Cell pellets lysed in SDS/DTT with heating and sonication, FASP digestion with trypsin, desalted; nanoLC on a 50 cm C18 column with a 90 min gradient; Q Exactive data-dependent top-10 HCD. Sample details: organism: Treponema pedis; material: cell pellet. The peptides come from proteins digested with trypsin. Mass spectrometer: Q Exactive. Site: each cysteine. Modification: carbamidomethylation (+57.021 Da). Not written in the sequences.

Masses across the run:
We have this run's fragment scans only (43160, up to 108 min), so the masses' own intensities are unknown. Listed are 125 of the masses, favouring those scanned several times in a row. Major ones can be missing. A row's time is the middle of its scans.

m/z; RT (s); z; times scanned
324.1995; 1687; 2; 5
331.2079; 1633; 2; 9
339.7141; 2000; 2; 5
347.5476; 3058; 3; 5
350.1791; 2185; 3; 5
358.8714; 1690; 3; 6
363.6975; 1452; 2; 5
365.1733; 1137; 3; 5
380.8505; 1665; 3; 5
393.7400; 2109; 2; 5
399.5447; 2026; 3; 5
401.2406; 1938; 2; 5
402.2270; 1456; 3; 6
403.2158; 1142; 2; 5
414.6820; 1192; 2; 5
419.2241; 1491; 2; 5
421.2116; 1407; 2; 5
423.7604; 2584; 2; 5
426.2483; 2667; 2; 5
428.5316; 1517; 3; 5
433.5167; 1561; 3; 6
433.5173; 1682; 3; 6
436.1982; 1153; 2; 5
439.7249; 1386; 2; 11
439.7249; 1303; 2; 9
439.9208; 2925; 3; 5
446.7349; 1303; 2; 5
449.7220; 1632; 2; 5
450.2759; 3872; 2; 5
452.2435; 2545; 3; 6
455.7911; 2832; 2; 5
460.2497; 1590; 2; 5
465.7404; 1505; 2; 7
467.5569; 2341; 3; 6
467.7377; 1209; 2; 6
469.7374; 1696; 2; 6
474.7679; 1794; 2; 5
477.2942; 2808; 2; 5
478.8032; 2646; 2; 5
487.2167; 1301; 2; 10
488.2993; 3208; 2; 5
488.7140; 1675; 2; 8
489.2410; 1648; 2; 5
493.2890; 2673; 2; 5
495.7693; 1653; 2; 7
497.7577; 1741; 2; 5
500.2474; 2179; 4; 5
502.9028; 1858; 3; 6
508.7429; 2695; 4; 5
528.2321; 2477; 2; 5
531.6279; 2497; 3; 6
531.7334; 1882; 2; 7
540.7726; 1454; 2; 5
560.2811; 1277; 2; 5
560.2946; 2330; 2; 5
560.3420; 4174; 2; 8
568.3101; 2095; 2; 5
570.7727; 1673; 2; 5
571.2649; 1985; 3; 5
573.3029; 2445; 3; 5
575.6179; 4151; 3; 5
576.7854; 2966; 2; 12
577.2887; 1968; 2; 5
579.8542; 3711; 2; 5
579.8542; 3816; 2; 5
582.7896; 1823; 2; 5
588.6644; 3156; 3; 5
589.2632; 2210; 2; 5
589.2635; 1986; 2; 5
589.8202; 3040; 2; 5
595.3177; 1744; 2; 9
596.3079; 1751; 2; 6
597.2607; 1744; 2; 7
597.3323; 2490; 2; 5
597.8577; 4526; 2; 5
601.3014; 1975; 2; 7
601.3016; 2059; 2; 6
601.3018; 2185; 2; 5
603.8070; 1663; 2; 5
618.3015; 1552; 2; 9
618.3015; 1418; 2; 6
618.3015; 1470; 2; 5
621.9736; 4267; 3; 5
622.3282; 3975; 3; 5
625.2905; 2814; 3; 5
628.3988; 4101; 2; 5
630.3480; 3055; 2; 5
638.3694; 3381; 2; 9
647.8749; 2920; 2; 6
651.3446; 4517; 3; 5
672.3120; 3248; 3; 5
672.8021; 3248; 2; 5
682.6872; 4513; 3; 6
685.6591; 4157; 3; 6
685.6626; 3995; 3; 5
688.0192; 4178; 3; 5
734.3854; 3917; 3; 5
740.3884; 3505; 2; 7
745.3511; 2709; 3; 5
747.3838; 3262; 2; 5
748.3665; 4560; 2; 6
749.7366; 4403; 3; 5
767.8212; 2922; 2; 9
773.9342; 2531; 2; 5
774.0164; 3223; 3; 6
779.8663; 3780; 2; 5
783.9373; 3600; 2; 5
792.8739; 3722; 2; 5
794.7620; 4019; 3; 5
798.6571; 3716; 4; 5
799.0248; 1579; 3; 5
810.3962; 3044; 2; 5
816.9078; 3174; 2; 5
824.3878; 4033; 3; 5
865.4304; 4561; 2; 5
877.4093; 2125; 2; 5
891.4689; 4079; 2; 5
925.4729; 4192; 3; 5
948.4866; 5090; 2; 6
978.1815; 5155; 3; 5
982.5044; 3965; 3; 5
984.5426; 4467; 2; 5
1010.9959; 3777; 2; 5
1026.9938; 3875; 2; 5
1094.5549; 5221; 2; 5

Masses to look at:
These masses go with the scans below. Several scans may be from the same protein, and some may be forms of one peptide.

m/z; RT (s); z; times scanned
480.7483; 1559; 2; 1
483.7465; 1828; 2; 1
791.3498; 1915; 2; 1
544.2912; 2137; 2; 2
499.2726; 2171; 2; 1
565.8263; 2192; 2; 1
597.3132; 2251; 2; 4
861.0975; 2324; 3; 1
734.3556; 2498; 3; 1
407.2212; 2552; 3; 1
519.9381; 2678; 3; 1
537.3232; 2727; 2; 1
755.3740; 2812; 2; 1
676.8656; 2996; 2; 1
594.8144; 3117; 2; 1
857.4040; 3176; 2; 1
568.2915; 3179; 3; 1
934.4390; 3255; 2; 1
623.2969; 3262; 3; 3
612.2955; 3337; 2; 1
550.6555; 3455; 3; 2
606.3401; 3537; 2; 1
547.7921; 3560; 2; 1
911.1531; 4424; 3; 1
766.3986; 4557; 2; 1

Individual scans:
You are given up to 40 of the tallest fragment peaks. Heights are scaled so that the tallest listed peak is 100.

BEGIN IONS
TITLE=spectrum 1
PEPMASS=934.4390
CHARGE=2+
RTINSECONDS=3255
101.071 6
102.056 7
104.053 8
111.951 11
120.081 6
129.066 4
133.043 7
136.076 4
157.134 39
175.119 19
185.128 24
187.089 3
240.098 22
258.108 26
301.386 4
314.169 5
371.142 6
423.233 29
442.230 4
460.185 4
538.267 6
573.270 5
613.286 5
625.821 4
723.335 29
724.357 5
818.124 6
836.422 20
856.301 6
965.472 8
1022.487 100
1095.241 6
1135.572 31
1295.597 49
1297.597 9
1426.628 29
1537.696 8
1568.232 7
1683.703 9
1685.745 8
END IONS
Labelled peaks:
m/z 175.119: y1 +R
m/z 423.233: y3 +TF
m/z 538.267: y4 +D
m/z 723.335: y6 +GQ
m/z 836.422: y7 +I
m/z 965.472: y8 +E
m/z 1022.487: y9 +G
m/z 1135.572: y10 +I
m/z 1295.597: y11 +C
m/z 1426.628: y12 +M
m/z 185.128: b2 +AI
m/z 314.169: b3 +E
m/z 442.230: b4 +Q
m/z 573.270: b5 +M
m/z 1537.696: y13-NH3
m/z 157.134: a2
m/z 240.098: EQ-H2O internal
m/z 258.108: EQ internal
m/z 460.185: CIGE internal
m/z 101.071: imm(Q)
m/z 102.056: imm(E)
m/z 104.053: imm(M)
m/z 120.081: imm(F)
m/z 133.043: imm(C(cam))
Suggested sequence: AIEQMCIGEIGQDTFR - high

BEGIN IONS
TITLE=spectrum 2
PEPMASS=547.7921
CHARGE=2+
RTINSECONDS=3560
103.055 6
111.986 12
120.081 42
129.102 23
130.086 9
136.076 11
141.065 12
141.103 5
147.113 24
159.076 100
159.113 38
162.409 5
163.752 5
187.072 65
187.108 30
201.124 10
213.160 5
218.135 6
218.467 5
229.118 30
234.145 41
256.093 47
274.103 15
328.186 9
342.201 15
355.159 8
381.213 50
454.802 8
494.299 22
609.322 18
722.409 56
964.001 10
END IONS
Labelled peaks:
m/z 147.113: y1 +K
m/z 234.145: y2 +S
m/z 381.213: y3 +F
m/z 494.299: y4 +I
m/z 609.322: y5 +D
m/z 722.409: y6 +I
m/z 187.072: b2 +DA
m/z 274.103: b3 +S
m/z 129.102: y1-H2O
m/z 130.086: y1-NH3
m/z 256.093: b3-H2O
m/z 355.159: b4-H2O
m/z 159.076: a2
m/z 159.113: SV-CO internal
m/z 187.108: SV internal
m/z 201.124: ID-CO internal
m/z 213.160: VI internal
m/z 229.118: ID internal
m/z 328.186: VID internal
m/z 342.201: IDI internal
m/z 120.081: imm(F)
Suggested sequence: DASVIDIFSK - high

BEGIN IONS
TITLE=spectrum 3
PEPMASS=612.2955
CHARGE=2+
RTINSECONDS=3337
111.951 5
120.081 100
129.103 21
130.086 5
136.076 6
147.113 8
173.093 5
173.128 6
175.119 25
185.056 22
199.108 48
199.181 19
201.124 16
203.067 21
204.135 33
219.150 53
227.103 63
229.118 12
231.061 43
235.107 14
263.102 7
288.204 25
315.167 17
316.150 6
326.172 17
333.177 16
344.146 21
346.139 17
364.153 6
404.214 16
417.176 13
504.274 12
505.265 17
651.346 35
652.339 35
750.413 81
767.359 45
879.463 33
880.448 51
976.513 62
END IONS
Labelled peaks:
m/z 147.113: y1 +K
m/z 204.135: y2 +G
m/z 333.177: y3 +E
m/z 404.214: y4 +A
m/z 505.265: y5 +T
m/z 652.339: y6 +F
m/z 767.359: y7 +D
m/z 880.448: y8 +L
m/z 231.061: b2 +DD
m/z 344.146: b3 +L
m/z 129.103: y1-H2O
m/z 130.086: y1-NH3
m/z 315.167: y3-H2O
m/z 976.513: y9-NH3
m/z 203.067: a2
m/z 316.150: a3
m/z 173.093: TA internal
m/z 201.124: DL-CO internal
m/z 229.118: DL internal
m/z 235.107: DF-CO internal
m/z 263.102: DF internal
m/z 346.139: DFT-H2O internal
m/z 364.153: DFT internal
m/z 120.081: imm(F)
Suggested sequence: DDLLDFTAEGK - high

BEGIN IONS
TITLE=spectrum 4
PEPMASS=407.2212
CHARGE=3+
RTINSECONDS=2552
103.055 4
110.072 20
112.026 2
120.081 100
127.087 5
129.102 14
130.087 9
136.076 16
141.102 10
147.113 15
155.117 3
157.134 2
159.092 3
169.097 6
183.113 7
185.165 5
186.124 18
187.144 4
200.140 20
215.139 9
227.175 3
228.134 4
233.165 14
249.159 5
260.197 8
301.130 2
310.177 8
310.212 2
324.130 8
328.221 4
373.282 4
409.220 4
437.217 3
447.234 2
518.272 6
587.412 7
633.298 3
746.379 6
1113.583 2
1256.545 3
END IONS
Labelled peaks:
m/z 147.113: y1 +K
m/z 310.177: y2 +Y
m/z 447.234: y3 +H
m/z 518.272: y4 +A
m/z 633.298: y5 +D
m/z 746.379: y6 +I
m/z 129.102: y1-H2O
m/z 130.087: y1-NH3
m/z 233.165: a2
m/z 200.140: LN-CO internal
m/z 228.134: LN internal
m/z 301.130: HY internal
m/z 324.130: DAH internal
m/z 110.072: imm(H)
m/z 120.081: imm(F)
m/z 136.076: imm(Y)
Suggested sequence: FLNVIDAHYK - high

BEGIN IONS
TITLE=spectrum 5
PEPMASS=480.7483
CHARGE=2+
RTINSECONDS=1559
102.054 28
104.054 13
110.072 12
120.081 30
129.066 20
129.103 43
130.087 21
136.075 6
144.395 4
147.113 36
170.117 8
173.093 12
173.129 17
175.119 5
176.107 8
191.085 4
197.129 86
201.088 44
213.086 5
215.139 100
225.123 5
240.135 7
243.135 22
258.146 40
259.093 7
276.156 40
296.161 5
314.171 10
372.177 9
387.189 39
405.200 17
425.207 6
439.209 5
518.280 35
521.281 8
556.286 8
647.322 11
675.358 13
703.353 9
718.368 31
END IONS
Labelled peaks:
m/z 147.113: y1 +K
m/z 276.156: y2 +E
m/z 405.200: y3 +E
m/z 518.280: y4 +I
m/z 647.322: y5 +E
m/z 718.368: y6 +A
m/z 243.135: b2 +EI
m/z 314.171: b3 +A
m/z 129.103: y1-H2O
m/z 130.087: y1-NH3
m/z 258.146: y2-H2O
m/z 387.189: y3-H2O
m/z 225.123: b2-H2O
m/z 296.161: b3-H2O
m/z 425.207: b4-H2O
m/z 102.054: a1
m/z 215.139: a2
m/z 173.093: AE-CO internal
m/z 201.088: AE internal
m/z 259.093: EE internal
m/z 372.177: EIE internal
Suggested sequence: EIAEIEEK - high

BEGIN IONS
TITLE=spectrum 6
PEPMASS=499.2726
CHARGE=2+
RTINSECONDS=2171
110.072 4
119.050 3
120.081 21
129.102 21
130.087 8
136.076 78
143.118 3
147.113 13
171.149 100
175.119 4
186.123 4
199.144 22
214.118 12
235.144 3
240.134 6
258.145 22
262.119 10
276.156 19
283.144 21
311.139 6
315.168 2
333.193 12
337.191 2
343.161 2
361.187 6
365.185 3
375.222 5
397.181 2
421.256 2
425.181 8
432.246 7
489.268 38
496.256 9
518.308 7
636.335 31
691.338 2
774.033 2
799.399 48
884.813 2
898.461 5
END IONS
Labelled peaks:
m/z 147.113: y1 +K
m/z 276.156: y2 +E
m/z 375.222: y3 +V
m/z 432.246: y4 +G
m/z 489.268: y5 +G
m/z 636.335: y6 +F
m/z 799.399: y7 +Y
m/z 898.461: y8 +V
m/z 199.144: b2 +VV
m/z 129.102: y1-H2O
m/z 130.087: y1-NH3
m/z 258.145: y2-H2O
m/z 171.149: a2
m/z 214.118: GGV internal
m/z 262.119: FGG internal
m/z 283.144: YF-CO internal
m/z 311.139: YF internal
m/z 343.161: GGVE internal
m/z 361.187: FGGV internal
m/z 425.181: YFGG internal
m/z 120.081: imm(F)
m/z 136.076: imm(Y)
Suggested sequence: VVYFGGVEK - high

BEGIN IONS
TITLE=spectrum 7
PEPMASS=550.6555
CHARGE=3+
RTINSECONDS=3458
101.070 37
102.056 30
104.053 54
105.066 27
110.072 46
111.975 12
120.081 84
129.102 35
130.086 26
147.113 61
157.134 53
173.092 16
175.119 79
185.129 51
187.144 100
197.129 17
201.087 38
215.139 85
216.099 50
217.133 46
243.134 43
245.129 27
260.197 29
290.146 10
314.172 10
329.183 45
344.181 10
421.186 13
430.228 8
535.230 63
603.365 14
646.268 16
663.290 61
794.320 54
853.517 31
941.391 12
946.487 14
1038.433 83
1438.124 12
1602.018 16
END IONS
Labelled peaks:
m/z 147.113: y1 +K
m/z 260.197: y2 +I
m/z 187.144: y3^2+ +L
m/z 853.517: y7
m/z 185.129: b2 +IA
m/z 314.172: b3 +E
m/z 129.102: y1-H2O
m/z 130.086: y1-NH3
m/z 157.134: a2
m/z 344.181: ITE internal
m/z 101.070: imm(Q)
m/z 102.056: imm(E)
m/z 110.072: imm(H)
Suggested sequence: IAELEIQHITELIK - high
Likely interfering peptide: TLSQLAPFMQNMDR, 3+, precursor 551.27. Ions: y1 175.119, b2 215.139, y2 290.146, y3 421.186, b4 430.228, y4 535.230, y5 663.290

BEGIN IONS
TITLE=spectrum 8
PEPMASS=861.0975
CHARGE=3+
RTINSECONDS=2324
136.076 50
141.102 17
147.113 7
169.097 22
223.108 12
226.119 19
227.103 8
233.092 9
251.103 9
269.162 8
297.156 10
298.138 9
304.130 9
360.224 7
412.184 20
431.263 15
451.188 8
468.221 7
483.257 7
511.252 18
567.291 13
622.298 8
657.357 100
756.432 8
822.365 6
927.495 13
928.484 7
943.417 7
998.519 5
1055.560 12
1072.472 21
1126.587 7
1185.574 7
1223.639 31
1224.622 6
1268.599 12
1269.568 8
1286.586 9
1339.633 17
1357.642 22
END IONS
Labelled peaks: no assignments
Suggested sequence: none found
Some peaks fit a peptide that may have been co-isolated: YSAELQNHEITAPAGAGNVPEANVK, 3+, precursor 860.76. Ions: y1 147.113, b2 251.103, y3 360.224, y4 431.263, y6 657.357, y9 927.495, b9 1072.472, y12 1126.587, y13 1223.639, b12 1357.642

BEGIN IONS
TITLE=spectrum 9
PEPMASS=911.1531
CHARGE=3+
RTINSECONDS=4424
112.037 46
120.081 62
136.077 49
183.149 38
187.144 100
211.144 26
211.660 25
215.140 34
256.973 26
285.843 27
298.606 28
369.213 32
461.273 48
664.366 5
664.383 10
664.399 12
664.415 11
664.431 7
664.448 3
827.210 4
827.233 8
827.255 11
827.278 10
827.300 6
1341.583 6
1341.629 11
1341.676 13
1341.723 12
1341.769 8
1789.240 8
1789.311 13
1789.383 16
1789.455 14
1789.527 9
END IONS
Labelled peaks: no assignments
Suggested sequence: none found

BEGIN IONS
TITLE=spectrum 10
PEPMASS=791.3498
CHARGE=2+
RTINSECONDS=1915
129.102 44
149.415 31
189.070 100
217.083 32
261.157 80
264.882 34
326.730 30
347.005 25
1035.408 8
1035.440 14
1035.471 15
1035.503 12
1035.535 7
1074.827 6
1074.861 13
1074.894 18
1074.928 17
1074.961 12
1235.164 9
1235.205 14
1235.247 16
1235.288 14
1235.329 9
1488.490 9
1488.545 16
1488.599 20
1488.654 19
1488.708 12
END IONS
Labelled peaks:
m/z 261.157: y2 +NK
m/z 1035.471: y9
m/z 189.070: b2 +MG
m/z 129.102: y1-H2O
Suggested sequence: MGASEAGCSDELINK - low

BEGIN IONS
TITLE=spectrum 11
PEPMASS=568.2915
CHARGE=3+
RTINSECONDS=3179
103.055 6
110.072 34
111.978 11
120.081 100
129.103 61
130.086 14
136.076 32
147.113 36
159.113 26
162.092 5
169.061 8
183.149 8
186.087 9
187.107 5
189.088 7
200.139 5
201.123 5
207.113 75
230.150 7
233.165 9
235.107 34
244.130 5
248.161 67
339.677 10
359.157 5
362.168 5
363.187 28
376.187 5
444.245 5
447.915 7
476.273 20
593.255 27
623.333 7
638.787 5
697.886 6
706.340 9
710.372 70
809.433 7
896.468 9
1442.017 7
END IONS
Labelled peaks:
m/z 147.113: y1 +K
m/z 248.161: y2 +T
m/z 363.187: y3 +D
m/z 476.273: y4 +L
m/z 623.333: y5 +F
m/z 710.372: y6 +S
m/z 809.433: y7 +V
m/z 896.468: y8 +S
m/z 235.107: b2 +SF
m/z 593.255: b5 +KDD
m/z 706.340: b6 +I
m/z 129.103: y1-H2O
m/z 130.086: y1-NH3
m/z 230.150: y2-H2O
m/z 207.113: a2
m/z 159.113: SV-CO internal
m/z 187.107: SV internal
m/z 189.088: TS internal
m/z 244.130: KD internal
m/z 359.157: KDD internal
m/z 376.187: FLD internal
m/z 120.081: imm(F)
Suggested sequence: SFKDDITSVSFLDTK - high

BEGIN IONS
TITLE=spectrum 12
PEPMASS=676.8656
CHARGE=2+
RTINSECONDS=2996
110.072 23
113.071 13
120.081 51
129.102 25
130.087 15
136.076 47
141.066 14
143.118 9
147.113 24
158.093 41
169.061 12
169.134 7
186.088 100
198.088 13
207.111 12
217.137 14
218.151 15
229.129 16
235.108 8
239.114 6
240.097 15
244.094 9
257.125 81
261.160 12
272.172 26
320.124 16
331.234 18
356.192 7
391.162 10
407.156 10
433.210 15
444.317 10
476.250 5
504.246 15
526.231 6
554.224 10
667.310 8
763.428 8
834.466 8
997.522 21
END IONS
Labelled peaks:
m/z 147.113: y1 +K
m/z 218.151: y2 +A
m/z 331.234: y3 +I
m/z 444.317: y4 +I
m/z 763.428: y7 +GDF
m/z 834.466: y8 +A
m/z 997.522: y9 +Y
m/z 186.088: b2 +NA
m/z 257.125: b3 +A
m/z 356.192: b4 +V
m/z 129.102: y1-H2O
m/z 130.087: y1-NH3
m/z 169.061: b2-NH3
m/z 239.114: b3-H2O
m/z 240.097: b3-NH3
m/z 158.093: a2
m/z 229.129: a3
m/z 207.111: YA-CO internal
m/z 235.108: YA internal
m/z 244.094: AGD internal
m/z 261.160: FI internal
m/z 320.124: GDF internal
m/z 391.162: AGDF internal
m/z 407.156: YAGD internal
m/z 433.210: GDFI internal
m/z 120.081: imm(F)
m/z 136.076: imm(Y)
Suggested sequence: NAAVYAGDFIIAK - high

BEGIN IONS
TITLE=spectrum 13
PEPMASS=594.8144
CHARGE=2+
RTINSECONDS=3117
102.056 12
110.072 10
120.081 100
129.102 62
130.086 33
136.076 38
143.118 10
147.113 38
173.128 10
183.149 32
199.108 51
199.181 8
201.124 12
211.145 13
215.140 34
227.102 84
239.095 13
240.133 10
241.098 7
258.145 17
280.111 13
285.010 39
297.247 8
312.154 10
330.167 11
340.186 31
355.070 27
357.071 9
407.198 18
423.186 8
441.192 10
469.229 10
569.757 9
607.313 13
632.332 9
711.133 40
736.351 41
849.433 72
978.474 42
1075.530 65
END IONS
Labelled peaks:
m/z 147.113: y1 +K
m/z 407.198: y3 +ME
m/z 607.313: y5 +SL
m/z 736.351: y6 +E
m/z 849.433: y7 +L
m/z 978.474: y8 +E
m/z 1075.530: y9 +P
m/z 211.145: b2 +LP
m/z 340.186: b3 +E
m/z 129.102: y1-H2O
m/z 130.086: y1-NH3
m/z 258.145: y2-H2O
m/z 183.149: a2
m/z 312.154: LES-H2O internal
m/z 330.167: LES internal
m/z 469.229: PELE internal
m/z 102.056: imm(E)
Suggested sequence: LPELESLMEK - high

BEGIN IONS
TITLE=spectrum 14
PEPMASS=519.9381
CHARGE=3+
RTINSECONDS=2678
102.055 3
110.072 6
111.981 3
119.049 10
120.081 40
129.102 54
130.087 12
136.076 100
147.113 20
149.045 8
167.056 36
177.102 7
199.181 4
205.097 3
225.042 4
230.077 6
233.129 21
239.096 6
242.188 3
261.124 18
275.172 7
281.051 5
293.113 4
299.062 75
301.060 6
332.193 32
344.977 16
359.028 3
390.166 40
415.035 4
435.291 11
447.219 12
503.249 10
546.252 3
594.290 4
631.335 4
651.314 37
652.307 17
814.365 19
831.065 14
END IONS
Labelled peaks:
m/z 147.113: y1 +K
m/z 275.172: y3 +GA
m/z 332.193: y4 +G
m/z 447.219: y5 +D
m/z 594.290: y6 +F
m/z 651.314: y7 +G
m/z 814.365: y8 +Y
m/z 242.188: b2 +LK
m/z 631.335: b5 +PYE
m/z 129.102: y1-H2O
m/z 130.087: y1-NH3
m/z 177.102: GF-CO internal
m/z 205.097: GF internal
m/z 230.077: DGG internal
m/z 233.129: PY-CO internal
m/z 261.124: PY internal
m/z 293.113: YE internal
m/z 390.166: PYE internal
m/z 503.249: PYEI internal
m/z 102.055: imm(E)
m/z 120.081: imm(F)
m/z 136.076: imm(Y)
Suggested sequence: LKPYEIYGFDGGAK - high

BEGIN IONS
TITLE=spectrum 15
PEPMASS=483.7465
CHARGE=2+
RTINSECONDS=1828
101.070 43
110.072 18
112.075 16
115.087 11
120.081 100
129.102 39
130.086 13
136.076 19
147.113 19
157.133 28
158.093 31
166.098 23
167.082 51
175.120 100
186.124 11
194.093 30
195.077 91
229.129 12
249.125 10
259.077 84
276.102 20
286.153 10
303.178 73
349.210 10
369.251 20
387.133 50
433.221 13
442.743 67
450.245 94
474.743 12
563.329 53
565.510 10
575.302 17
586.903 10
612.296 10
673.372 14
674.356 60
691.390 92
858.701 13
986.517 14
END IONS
Labelled peaks:
m/z 175.120: y1 +R
m/z 303.178: y3 +GA
m/z 450.245: y4 +F
m/z 563.329: y5 +L
m/z 691.390: y6 +Q
m/z 276.102: b2 +QM[+15.9949]
m/z 158.093: y1-NH3
m/z 229.129: y2-NH3
m/z 286.153: y3-NH3
m/z 433.221: y4-NH3
m/z 674.356: y6-NH3
m/z 259.077: b2-NH3
m/z 387.133: b3-NH3
m/z 101.070: a1
m/z 474.743: precursor-H2O^2+
m/z 120.081: imm(F)
Suggested sequence: QM[+15.9949]QLFGAR - high

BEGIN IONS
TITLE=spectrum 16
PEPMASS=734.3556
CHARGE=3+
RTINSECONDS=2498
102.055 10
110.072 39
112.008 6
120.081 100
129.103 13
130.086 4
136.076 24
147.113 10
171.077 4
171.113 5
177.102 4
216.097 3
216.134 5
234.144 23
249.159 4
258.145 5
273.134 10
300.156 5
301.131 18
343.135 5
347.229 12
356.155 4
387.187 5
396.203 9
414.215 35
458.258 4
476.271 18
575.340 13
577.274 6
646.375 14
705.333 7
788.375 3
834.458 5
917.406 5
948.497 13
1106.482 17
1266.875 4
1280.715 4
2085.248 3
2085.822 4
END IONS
Labelled peaks:
m/z 147.113: y1 +K
m/z 234.144: y2 +S
m/z 347.229: y3 +L
m/z 476.271: y4 +E
m/z 575.340: y5 +V
m/z 646.375: y6 +A
m/z 834.458: y8 +TS
m/z 948.497: y9 +N
m/z 414.215: b3 +IYH
m/z 577.274: b4 +Y
m/z 705.333: b5 +Q
m/z 1106.482: b9
m/z 129.103: y1-H2O
m/z 130.086: y1-NH3
m/z 216.134: y2-H2O
m/z 458.258: y4-H2O
m/z 396.203: b3-H2O
m/z 788.375: b6-H2O
m/z 917.406: b7-H2O
m/z 249.159: a2
m/z 171.113: AV internal
m/z 216.097: NT internal
m/z 258.145: SAV internal
m/z 273.134: YH-CO internal
m/z 300.156: AVE internal
m/z 301.131: YH internal
m/z 387.187: SAVE internal
m/z 102.055: imm(E)
m/z 110.072: imm(H)
m/z 120.081: imm(F)
m/z 136.076: imm(Y)
Suggested sequence: IYHYQTENGFNTSAVELSK - high

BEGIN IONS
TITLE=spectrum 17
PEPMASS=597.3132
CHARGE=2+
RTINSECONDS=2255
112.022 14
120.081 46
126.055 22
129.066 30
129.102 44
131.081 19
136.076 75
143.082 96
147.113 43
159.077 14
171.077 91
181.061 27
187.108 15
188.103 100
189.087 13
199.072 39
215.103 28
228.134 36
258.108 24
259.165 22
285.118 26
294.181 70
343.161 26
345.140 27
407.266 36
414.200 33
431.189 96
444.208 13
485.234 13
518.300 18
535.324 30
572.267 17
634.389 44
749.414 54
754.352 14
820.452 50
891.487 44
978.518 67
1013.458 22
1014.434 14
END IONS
Labelled peaks:
m/z 147.113: y1 +K
m/z 294.181: y2 +F
m/z 407.266: y3 +I
m/z 535.324: y4 +Q
m/z 634.389: y5 +V
m/z 749.414: y6 +D
m/z 820.452: y7 +A
m/z 891.487: y8 +A
m/z 978.518: y9 +S
m/z 129.102: y1-H2O
m/z 518.300: y4-NH3
m/z 199.072: b2-NH3
m/z 285.118: b3-H2O
m/z 188.103: a2
m/z 131.081: SA-CO internal
m/z 143.082: AA internal
m/z 159.077: SA internal
m/z 171.077: TS-H2O internal
m/z 187.108: DV-CO internal
m/z 189.087: TS internal
m/z 215.103: DV internal
m/z 228.134: VQ internal
m/z 258.108: AAD internal
m/z 343.161: DVQ internal
m/z 345.140: SAAD internal
m/z 120.081: imm(F)
Suggested sequence: NTSAADVQIFK - high

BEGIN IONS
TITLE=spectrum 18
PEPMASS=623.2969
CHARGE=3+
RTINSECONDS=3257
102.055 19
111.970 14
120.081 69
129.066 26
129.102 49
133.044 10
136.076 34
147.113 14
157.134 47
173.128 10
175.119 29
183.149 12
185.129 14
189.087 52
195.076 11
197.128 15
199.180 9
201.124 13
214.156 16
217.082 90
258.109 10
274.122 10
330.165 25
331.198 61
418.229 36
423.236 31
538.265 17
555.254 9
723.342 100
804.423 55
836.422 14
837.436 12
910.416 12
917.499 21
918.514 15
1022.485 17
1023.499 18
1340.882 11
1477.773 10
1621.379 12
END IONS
The same neutral mass as scan 1, at another charge and at about the same time. The peaks in common include that scan's b2, y1, y3, y4, y6, y7 and y9.
Labelled peaks:
m/z 175.119: y1 +R
m/z 423.236: y3 +TF
m/z 538.265: y4 +D
m/z 723.342: y6 +GQ
m/z 836.422: y7 +I
m/z 1022.485: y9 +GE
m/z 185.129: b2 +AI
m/z 555.254: b5-H2O
m/z 157.134: a2
m/z 102.055: imm(E)
m/z 120.081: imm(F)
m/z 133.044: imm(C(cam))
Suggested sequence: AIEQMCIGEIGQDTFR - fairly high

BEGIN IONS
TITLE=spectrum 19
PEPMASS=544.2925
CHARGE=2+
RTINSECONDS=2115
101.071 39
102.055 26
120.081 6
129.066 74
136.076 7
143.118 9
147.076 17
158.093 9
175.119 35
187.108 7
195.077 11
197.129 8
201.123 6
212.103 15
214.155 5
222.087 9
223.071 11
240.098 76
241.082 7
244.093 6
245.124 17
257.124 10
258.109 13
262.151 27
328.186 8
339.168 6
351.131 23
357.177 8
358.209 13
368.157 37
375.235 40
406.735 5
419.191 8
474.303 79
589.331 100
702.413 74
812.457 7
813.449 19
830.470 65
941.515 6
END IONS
Labelled peaks:
m/z 175.119: y1 +R
m/z 262.151: y2 +S
m/z 375.235: y3 +L
m/z 474.303: y4 +V
m/z 589.331: y5 +D
m/z 702.413: y6 +L
m/z 830.470: y7 +Q
m/z 258.109: b2 +EQ
m/z 158.093: y1-NH3
m/z 245.124: y2-NH3
m/z 358.209: y3-NH3
m/z 812.457: y7-H2O
m/z 813.449: y7-NH3
m/z 406.735: y7-H2O^2+
m/z 240.098: b2-H2O
m/z 241.082: b2-NH3
m/z 368.157: b3-H2O
m/z 102.055: a1
m/z 201.123: LS internal
m/z 257.124: QQ internal
m/z 328.186: LDV internal
m/z 357.177: QLD internal
m/z 101.071: imm(Q)
Suggested sequence: EQQLDVLSR - high

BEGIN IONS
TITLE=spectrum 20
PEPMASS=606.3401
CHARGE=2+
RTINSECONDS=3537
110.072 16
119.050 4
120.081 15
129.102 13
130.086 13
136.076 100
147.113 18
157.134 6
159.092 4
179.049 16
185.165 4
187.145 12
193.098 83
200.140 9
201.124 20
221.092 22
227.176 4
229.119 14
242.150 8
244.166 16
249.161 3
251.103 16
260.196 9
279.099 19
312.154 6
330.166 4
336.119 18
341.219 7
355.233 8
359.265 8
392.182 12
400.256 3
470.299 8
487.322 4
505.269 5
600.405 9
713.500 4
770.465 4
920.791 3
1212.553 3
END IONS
Labelled peaks:
m/z 147.113: y1 +K
m/z 260.196: y2 +L
m/z 359.265: y3 +V
m/z 487.322: y4 +Q
m/z 600.405: y5 +I
m/z 221.092: b2 +GY
m/z 336.119: b3 +D
m/z 129.102: y1-H2O
m/z 130.086: y1-NH3
m/z 470.299: y4-NH3
m/z 193.098: a2
m/z 227.176: LI internal
m/z 242.150: IQ internal
m/z 251.103: YD-CO internal
m/z 279.099: YD internal
m/z 341.219: IQV internal
m/z 355.233: LIQ internal
m/z 392.182: DYL internal
m/z 505.269: DYLI internal
m/z 136.076: imm(Y)
Suggested sequence: GYDYLIQVLK - high

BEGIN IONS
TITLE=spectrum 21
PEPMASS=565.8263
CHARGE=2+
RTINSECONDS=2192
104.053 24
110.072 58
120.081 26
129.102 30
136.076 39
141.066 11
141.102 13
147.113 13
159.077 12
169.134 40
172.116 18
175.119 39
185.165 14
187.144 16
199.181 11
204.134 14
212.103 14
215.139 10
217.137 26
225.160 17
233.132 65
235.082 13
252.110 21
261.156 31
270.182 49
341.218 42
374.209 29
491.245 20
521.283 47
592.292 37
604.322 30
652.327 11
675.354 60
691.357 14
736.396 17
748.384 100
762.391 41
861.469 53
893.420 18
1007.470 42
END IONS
Labelled peaks:
m/z 147.113: y1 +K
m/z 204.134: y2 +G
m/z 491.245: y5 +GTE
m/z 592.292: y6 +T
m/z 691.357: y7 +V
m/z 748.384: y8 +G
m/z 861.469: y9 +I
m/z 270.182: b3 +LGV
m/z 129.102: y1-H2O
Suggested sequence: LGVIGVTGTEGK - high

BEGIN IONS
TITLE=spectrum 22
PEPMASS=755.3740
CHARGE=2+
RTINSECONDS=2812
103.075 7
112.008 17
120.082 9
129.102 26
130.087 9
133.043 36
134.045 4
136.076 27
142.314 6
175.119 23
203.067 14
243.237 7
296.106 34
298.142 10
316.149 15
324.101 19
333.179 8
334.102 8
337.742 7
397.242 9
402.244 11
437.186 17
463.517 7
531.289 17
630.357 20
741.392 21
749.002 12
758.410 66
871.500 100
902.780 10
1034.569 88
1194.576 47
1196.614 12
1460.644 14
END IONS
Labelled peaks:
m/z 175.119: y1 +R
m/z 402.244: y3 +NI
m/z 531.289: y4 +E
m/z 630.357: y5 +V
m/z 758.410: y6 +Q
m/z 871.500: y7 +I
m/z 1034.569: y8 +Y
m/z 1194.576: y9 +C
m/z 203.067: b2 +SD
m/z 316.149: b3 +I
m/z 741.392: y6-NH3
m/z 298.142: b3-H2O
m/z 296.106: CY-CO internal
m/z 324.101: CY internal
m/z 437.186: ICY internal
m/z 133.043: imm(C(cam))
m/z 136.076: imm(Y)
m/z 134.045: imm(C(cam)) isotope
Suggested sequence: SDICYIQVENIR - high

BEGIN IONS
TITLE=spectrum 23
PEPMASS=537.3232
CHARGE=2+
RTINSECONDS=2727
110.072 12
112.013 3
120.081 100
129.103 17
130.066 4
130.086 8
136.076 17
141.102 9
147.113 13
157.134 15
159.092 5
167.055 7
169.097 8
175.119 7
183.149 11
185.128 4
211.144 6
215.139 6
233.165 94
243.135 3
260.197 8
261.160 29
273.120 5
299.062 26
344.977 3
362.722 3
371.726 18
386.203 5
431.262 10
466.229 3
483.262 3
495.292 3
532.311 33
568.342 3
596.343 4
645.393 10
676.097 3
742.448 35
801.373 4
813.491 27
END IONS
Labelled peaks:
m/z 147.113: y1 +K
m/z 260.197: y2 +L
m/z 431.262: y4 +GN
m/z 532.311: y5 +T
m/z 645.393: y6 +L
m/z 742.448: y7 +P
m/z 371.726: y7^2+
m/z 813.491: y8 +A
m/z 261.160: b2 +FI
m/z 129.103: y1-H2O
m/z 130.086: y1-NH3
m/z 362.722: y7-H2O^2+
m/z 233.165: a2
m/z 141.102: AP-CO internal
m/z 157.134: IA-CO internal
m/z 169.097: AP internal
m/z 183.149: PL-CO internal
m/z 185.128: IA internal
m/z 211.144: PL internal
m/z 215.139: LT internal
m/z 273.120: TGN internal
m/z 386.203: LTGN internal
m/z 596.343: PLTGNL internal
m/z 120.081: imm(F)
Suggested sequence: FIAPLTGNLK - high

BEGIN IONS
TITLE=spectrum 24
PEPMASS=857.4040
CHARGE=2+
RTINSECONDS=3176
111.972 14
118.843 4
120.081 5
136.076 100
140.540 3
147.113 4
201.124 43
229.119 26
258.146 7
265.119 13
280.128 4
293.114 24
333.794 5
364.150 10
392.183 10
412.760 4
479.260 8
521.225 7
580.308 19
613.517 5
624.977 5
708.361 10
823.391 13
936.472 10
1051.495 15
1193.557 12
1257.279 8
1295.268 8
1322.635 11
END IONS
Labelled peaks:
m/z 147.113: y1 +K
m/z 479.260: y4 +GFQ
m/z 580.308: y5 +T
m/z 708.361: y7 +GA
m/z 823.391: y8 +D
m/z 936.472: y9 +I
m/z 1051.495: y10 +D
m/z 1193.557: y12 +AA
m/z 1322.635: y13 +E
m/z 229.119: b2 +DL
m/z 392.183: b3 +Y
m/z 521.225: b4 +E
m/z 258.146: y2-NH3
m/z 201.124: a2
m/z 265.119: YE-CO internal
m/z 293.114: YE internal
m/z 364.150: YEA internal
m/z 120.081: imm(F)
m/z 136.076: imm(Y)
Suggested sequence: DLYEAADIDGATGFQK - high

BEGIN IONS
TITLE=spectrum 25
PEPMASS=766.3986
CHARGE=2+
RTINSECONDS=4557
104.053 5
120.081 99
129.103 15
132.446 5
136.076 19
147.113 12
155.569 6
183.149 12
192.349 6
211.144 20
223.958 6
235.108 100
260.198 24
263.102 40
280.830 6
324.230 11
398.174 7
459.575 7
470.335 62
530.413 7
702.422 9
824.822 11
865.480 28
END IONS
Labelled peaks:
m/z 147.113: y1 +K
m/z 260.198: y2 +I
m/z 470.335: y4 +PL
m/z 702.422: y6 +TM
m/z 865.480: y7 +Y
m/z 263.102: b2 +DF
m/z 129.103: y1-H2O
m/z 235.108: a2
m/z 183.149: PL-CO internal
m/z 211.144: PL internal
m/z 324.230: PLI internal
m/z 104.053: imm(M)
m/z 120.081: imm(F)
m/z 136.076: imm(Y)
Suggested sequence: DFFSGIYTMPLIK - high

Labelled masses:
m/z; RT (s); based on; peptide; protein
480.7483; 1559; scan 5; EIAEIEEK; Heptaprenyl diphosphate synthase component II (S6A8F5)
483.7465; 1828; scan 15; QM[+15.9949]QLFGAR; pflB
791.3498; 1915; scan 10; MGASEAGCSDELINK (uncertain); Heptaprenyl diphosphate synthase component II (S6A8F5), if the peptide is right
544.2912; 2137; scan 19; EQQLDVLSR; pflB
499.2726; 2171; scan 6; VVYFGGVEK; Heptaprenyl diphosphate synthase component II (S6A8F5)
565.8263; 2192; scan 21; LGVIGVTGTEGK; murE
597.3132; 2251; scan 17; NTSAADVQIFK; Heptaprenyl diphosphate synthase component II (S6A8F5)
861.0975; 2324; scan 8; unknown; -
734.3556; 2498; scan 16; IYHYQTENGFNTSAVELSK; Heptaprenyl diphosphate synthase component II (S6A8F5)
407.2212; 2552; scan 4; FLNVIDAHYK; WecB/TagA/CpsF family glycosyl transferase (S5ZV82)
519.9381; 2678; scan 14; LKPYEIYGFDGGAK; HutD-family protein (S6A321)
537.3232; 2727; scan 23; FIAPLTGNLK; HutD-family protein (S6A321)
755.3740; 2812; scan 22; SDICYIQVENIR; murE
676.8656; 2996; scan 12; NAAVYAGDFIIAK; Heptaprenyl diphosphate synthase component II (S6A8F5)
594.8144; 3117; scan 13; LPELESLMEK; Heptaprenyl diphosphate synthase component II (S6A8F5)
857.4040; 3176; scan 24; DLYEAADIDGATGFQK; Binding-protein-dependent transport system innermembrane protein (S5ZQI5)
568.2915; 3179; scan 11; SFKDDITSVSFLDTK; Binding-protein-dependent transport system innermembrane protein (S5ZQI5)
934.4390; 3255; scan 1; AIEQMCIGEIGQDTFR; Heptaprenyl diphosphate synthase component II (S6A8F5)
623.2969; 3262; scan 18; AIEQMCIGEIGQDTFR; Heptaprenyl diphosphate synthase component II (S6A8F5)
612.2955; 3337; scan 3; DDLLDFTAEGK; Heptaprenyl diphosphate synthase component II (S6A8F5)
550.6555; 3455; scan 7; IAELEIQHITELIK; Binding-protein-dependent transport system innermembrane protein (S5ZQI5)
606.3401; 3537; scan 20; GYDYLIQVLK; WecB/TagA/CpsF family glycosyl transferase (S5ZV82)
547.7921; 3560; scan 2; DASVIDIFSK; WecB/TagA/CpsF family glycosyl transferase (S5ZV82)
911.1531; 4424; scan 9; unknown; -
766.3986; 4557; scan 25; DFFSGIYTMPLIK; Heptaprenyl diphosphate synthase component II (S6A8F5)

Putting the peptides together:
- Scans 1, 3, 5, 6, 12, 13, 16, 17, 18 and 25: 9 peptides of Heptaprenyl diphosphate synthase component II (TPE_1244, S6A8F5, Treponema pedis). These scans cover residues 3-23, 122-169, 227-237, 246-258 and 285-301 of its 339 residues. Scan 10 may belong here too.
- Scans 2, 4 and 20: 3 peptides of WecB/TagA/CpsF family glycosyl transferase (TPE_1678, S5ZV82, Treponema pedis). These scans cover residues 95-104, 188-197 and 210-219 of its 249 residues.
- Scans 7, 11 and 24: 3 peptides of Binding-protein-dependent transport system innermembrane protein (TPE_2453, S5ZQI5, Treponema pedis). These scans cover residues 113-126, 199-213 and 562-577 of its 641 residues.
- Scans 14 and 23: 2 peptides of HutD-family protein (TPE_0665, S6A321, Treponema pedis). These scans cover residues 63-72 and 83-96 of its 205 residues.
- Scans 15 and 19: 2 peptides of Formate acetyltransferase (pflB, A0AAE6IX37, Treponema phagedenis). These scans cover residues 419-426 and 732-740 of its 746 residues.
- Scans 21 and 22: 2 peptides of UDP-N-acetylmuramyl-tripeptide synthetase (murE, S5ZTB0, Treponema pedis). These scans cover residues 90-101 and 119-130 of its 535 residues.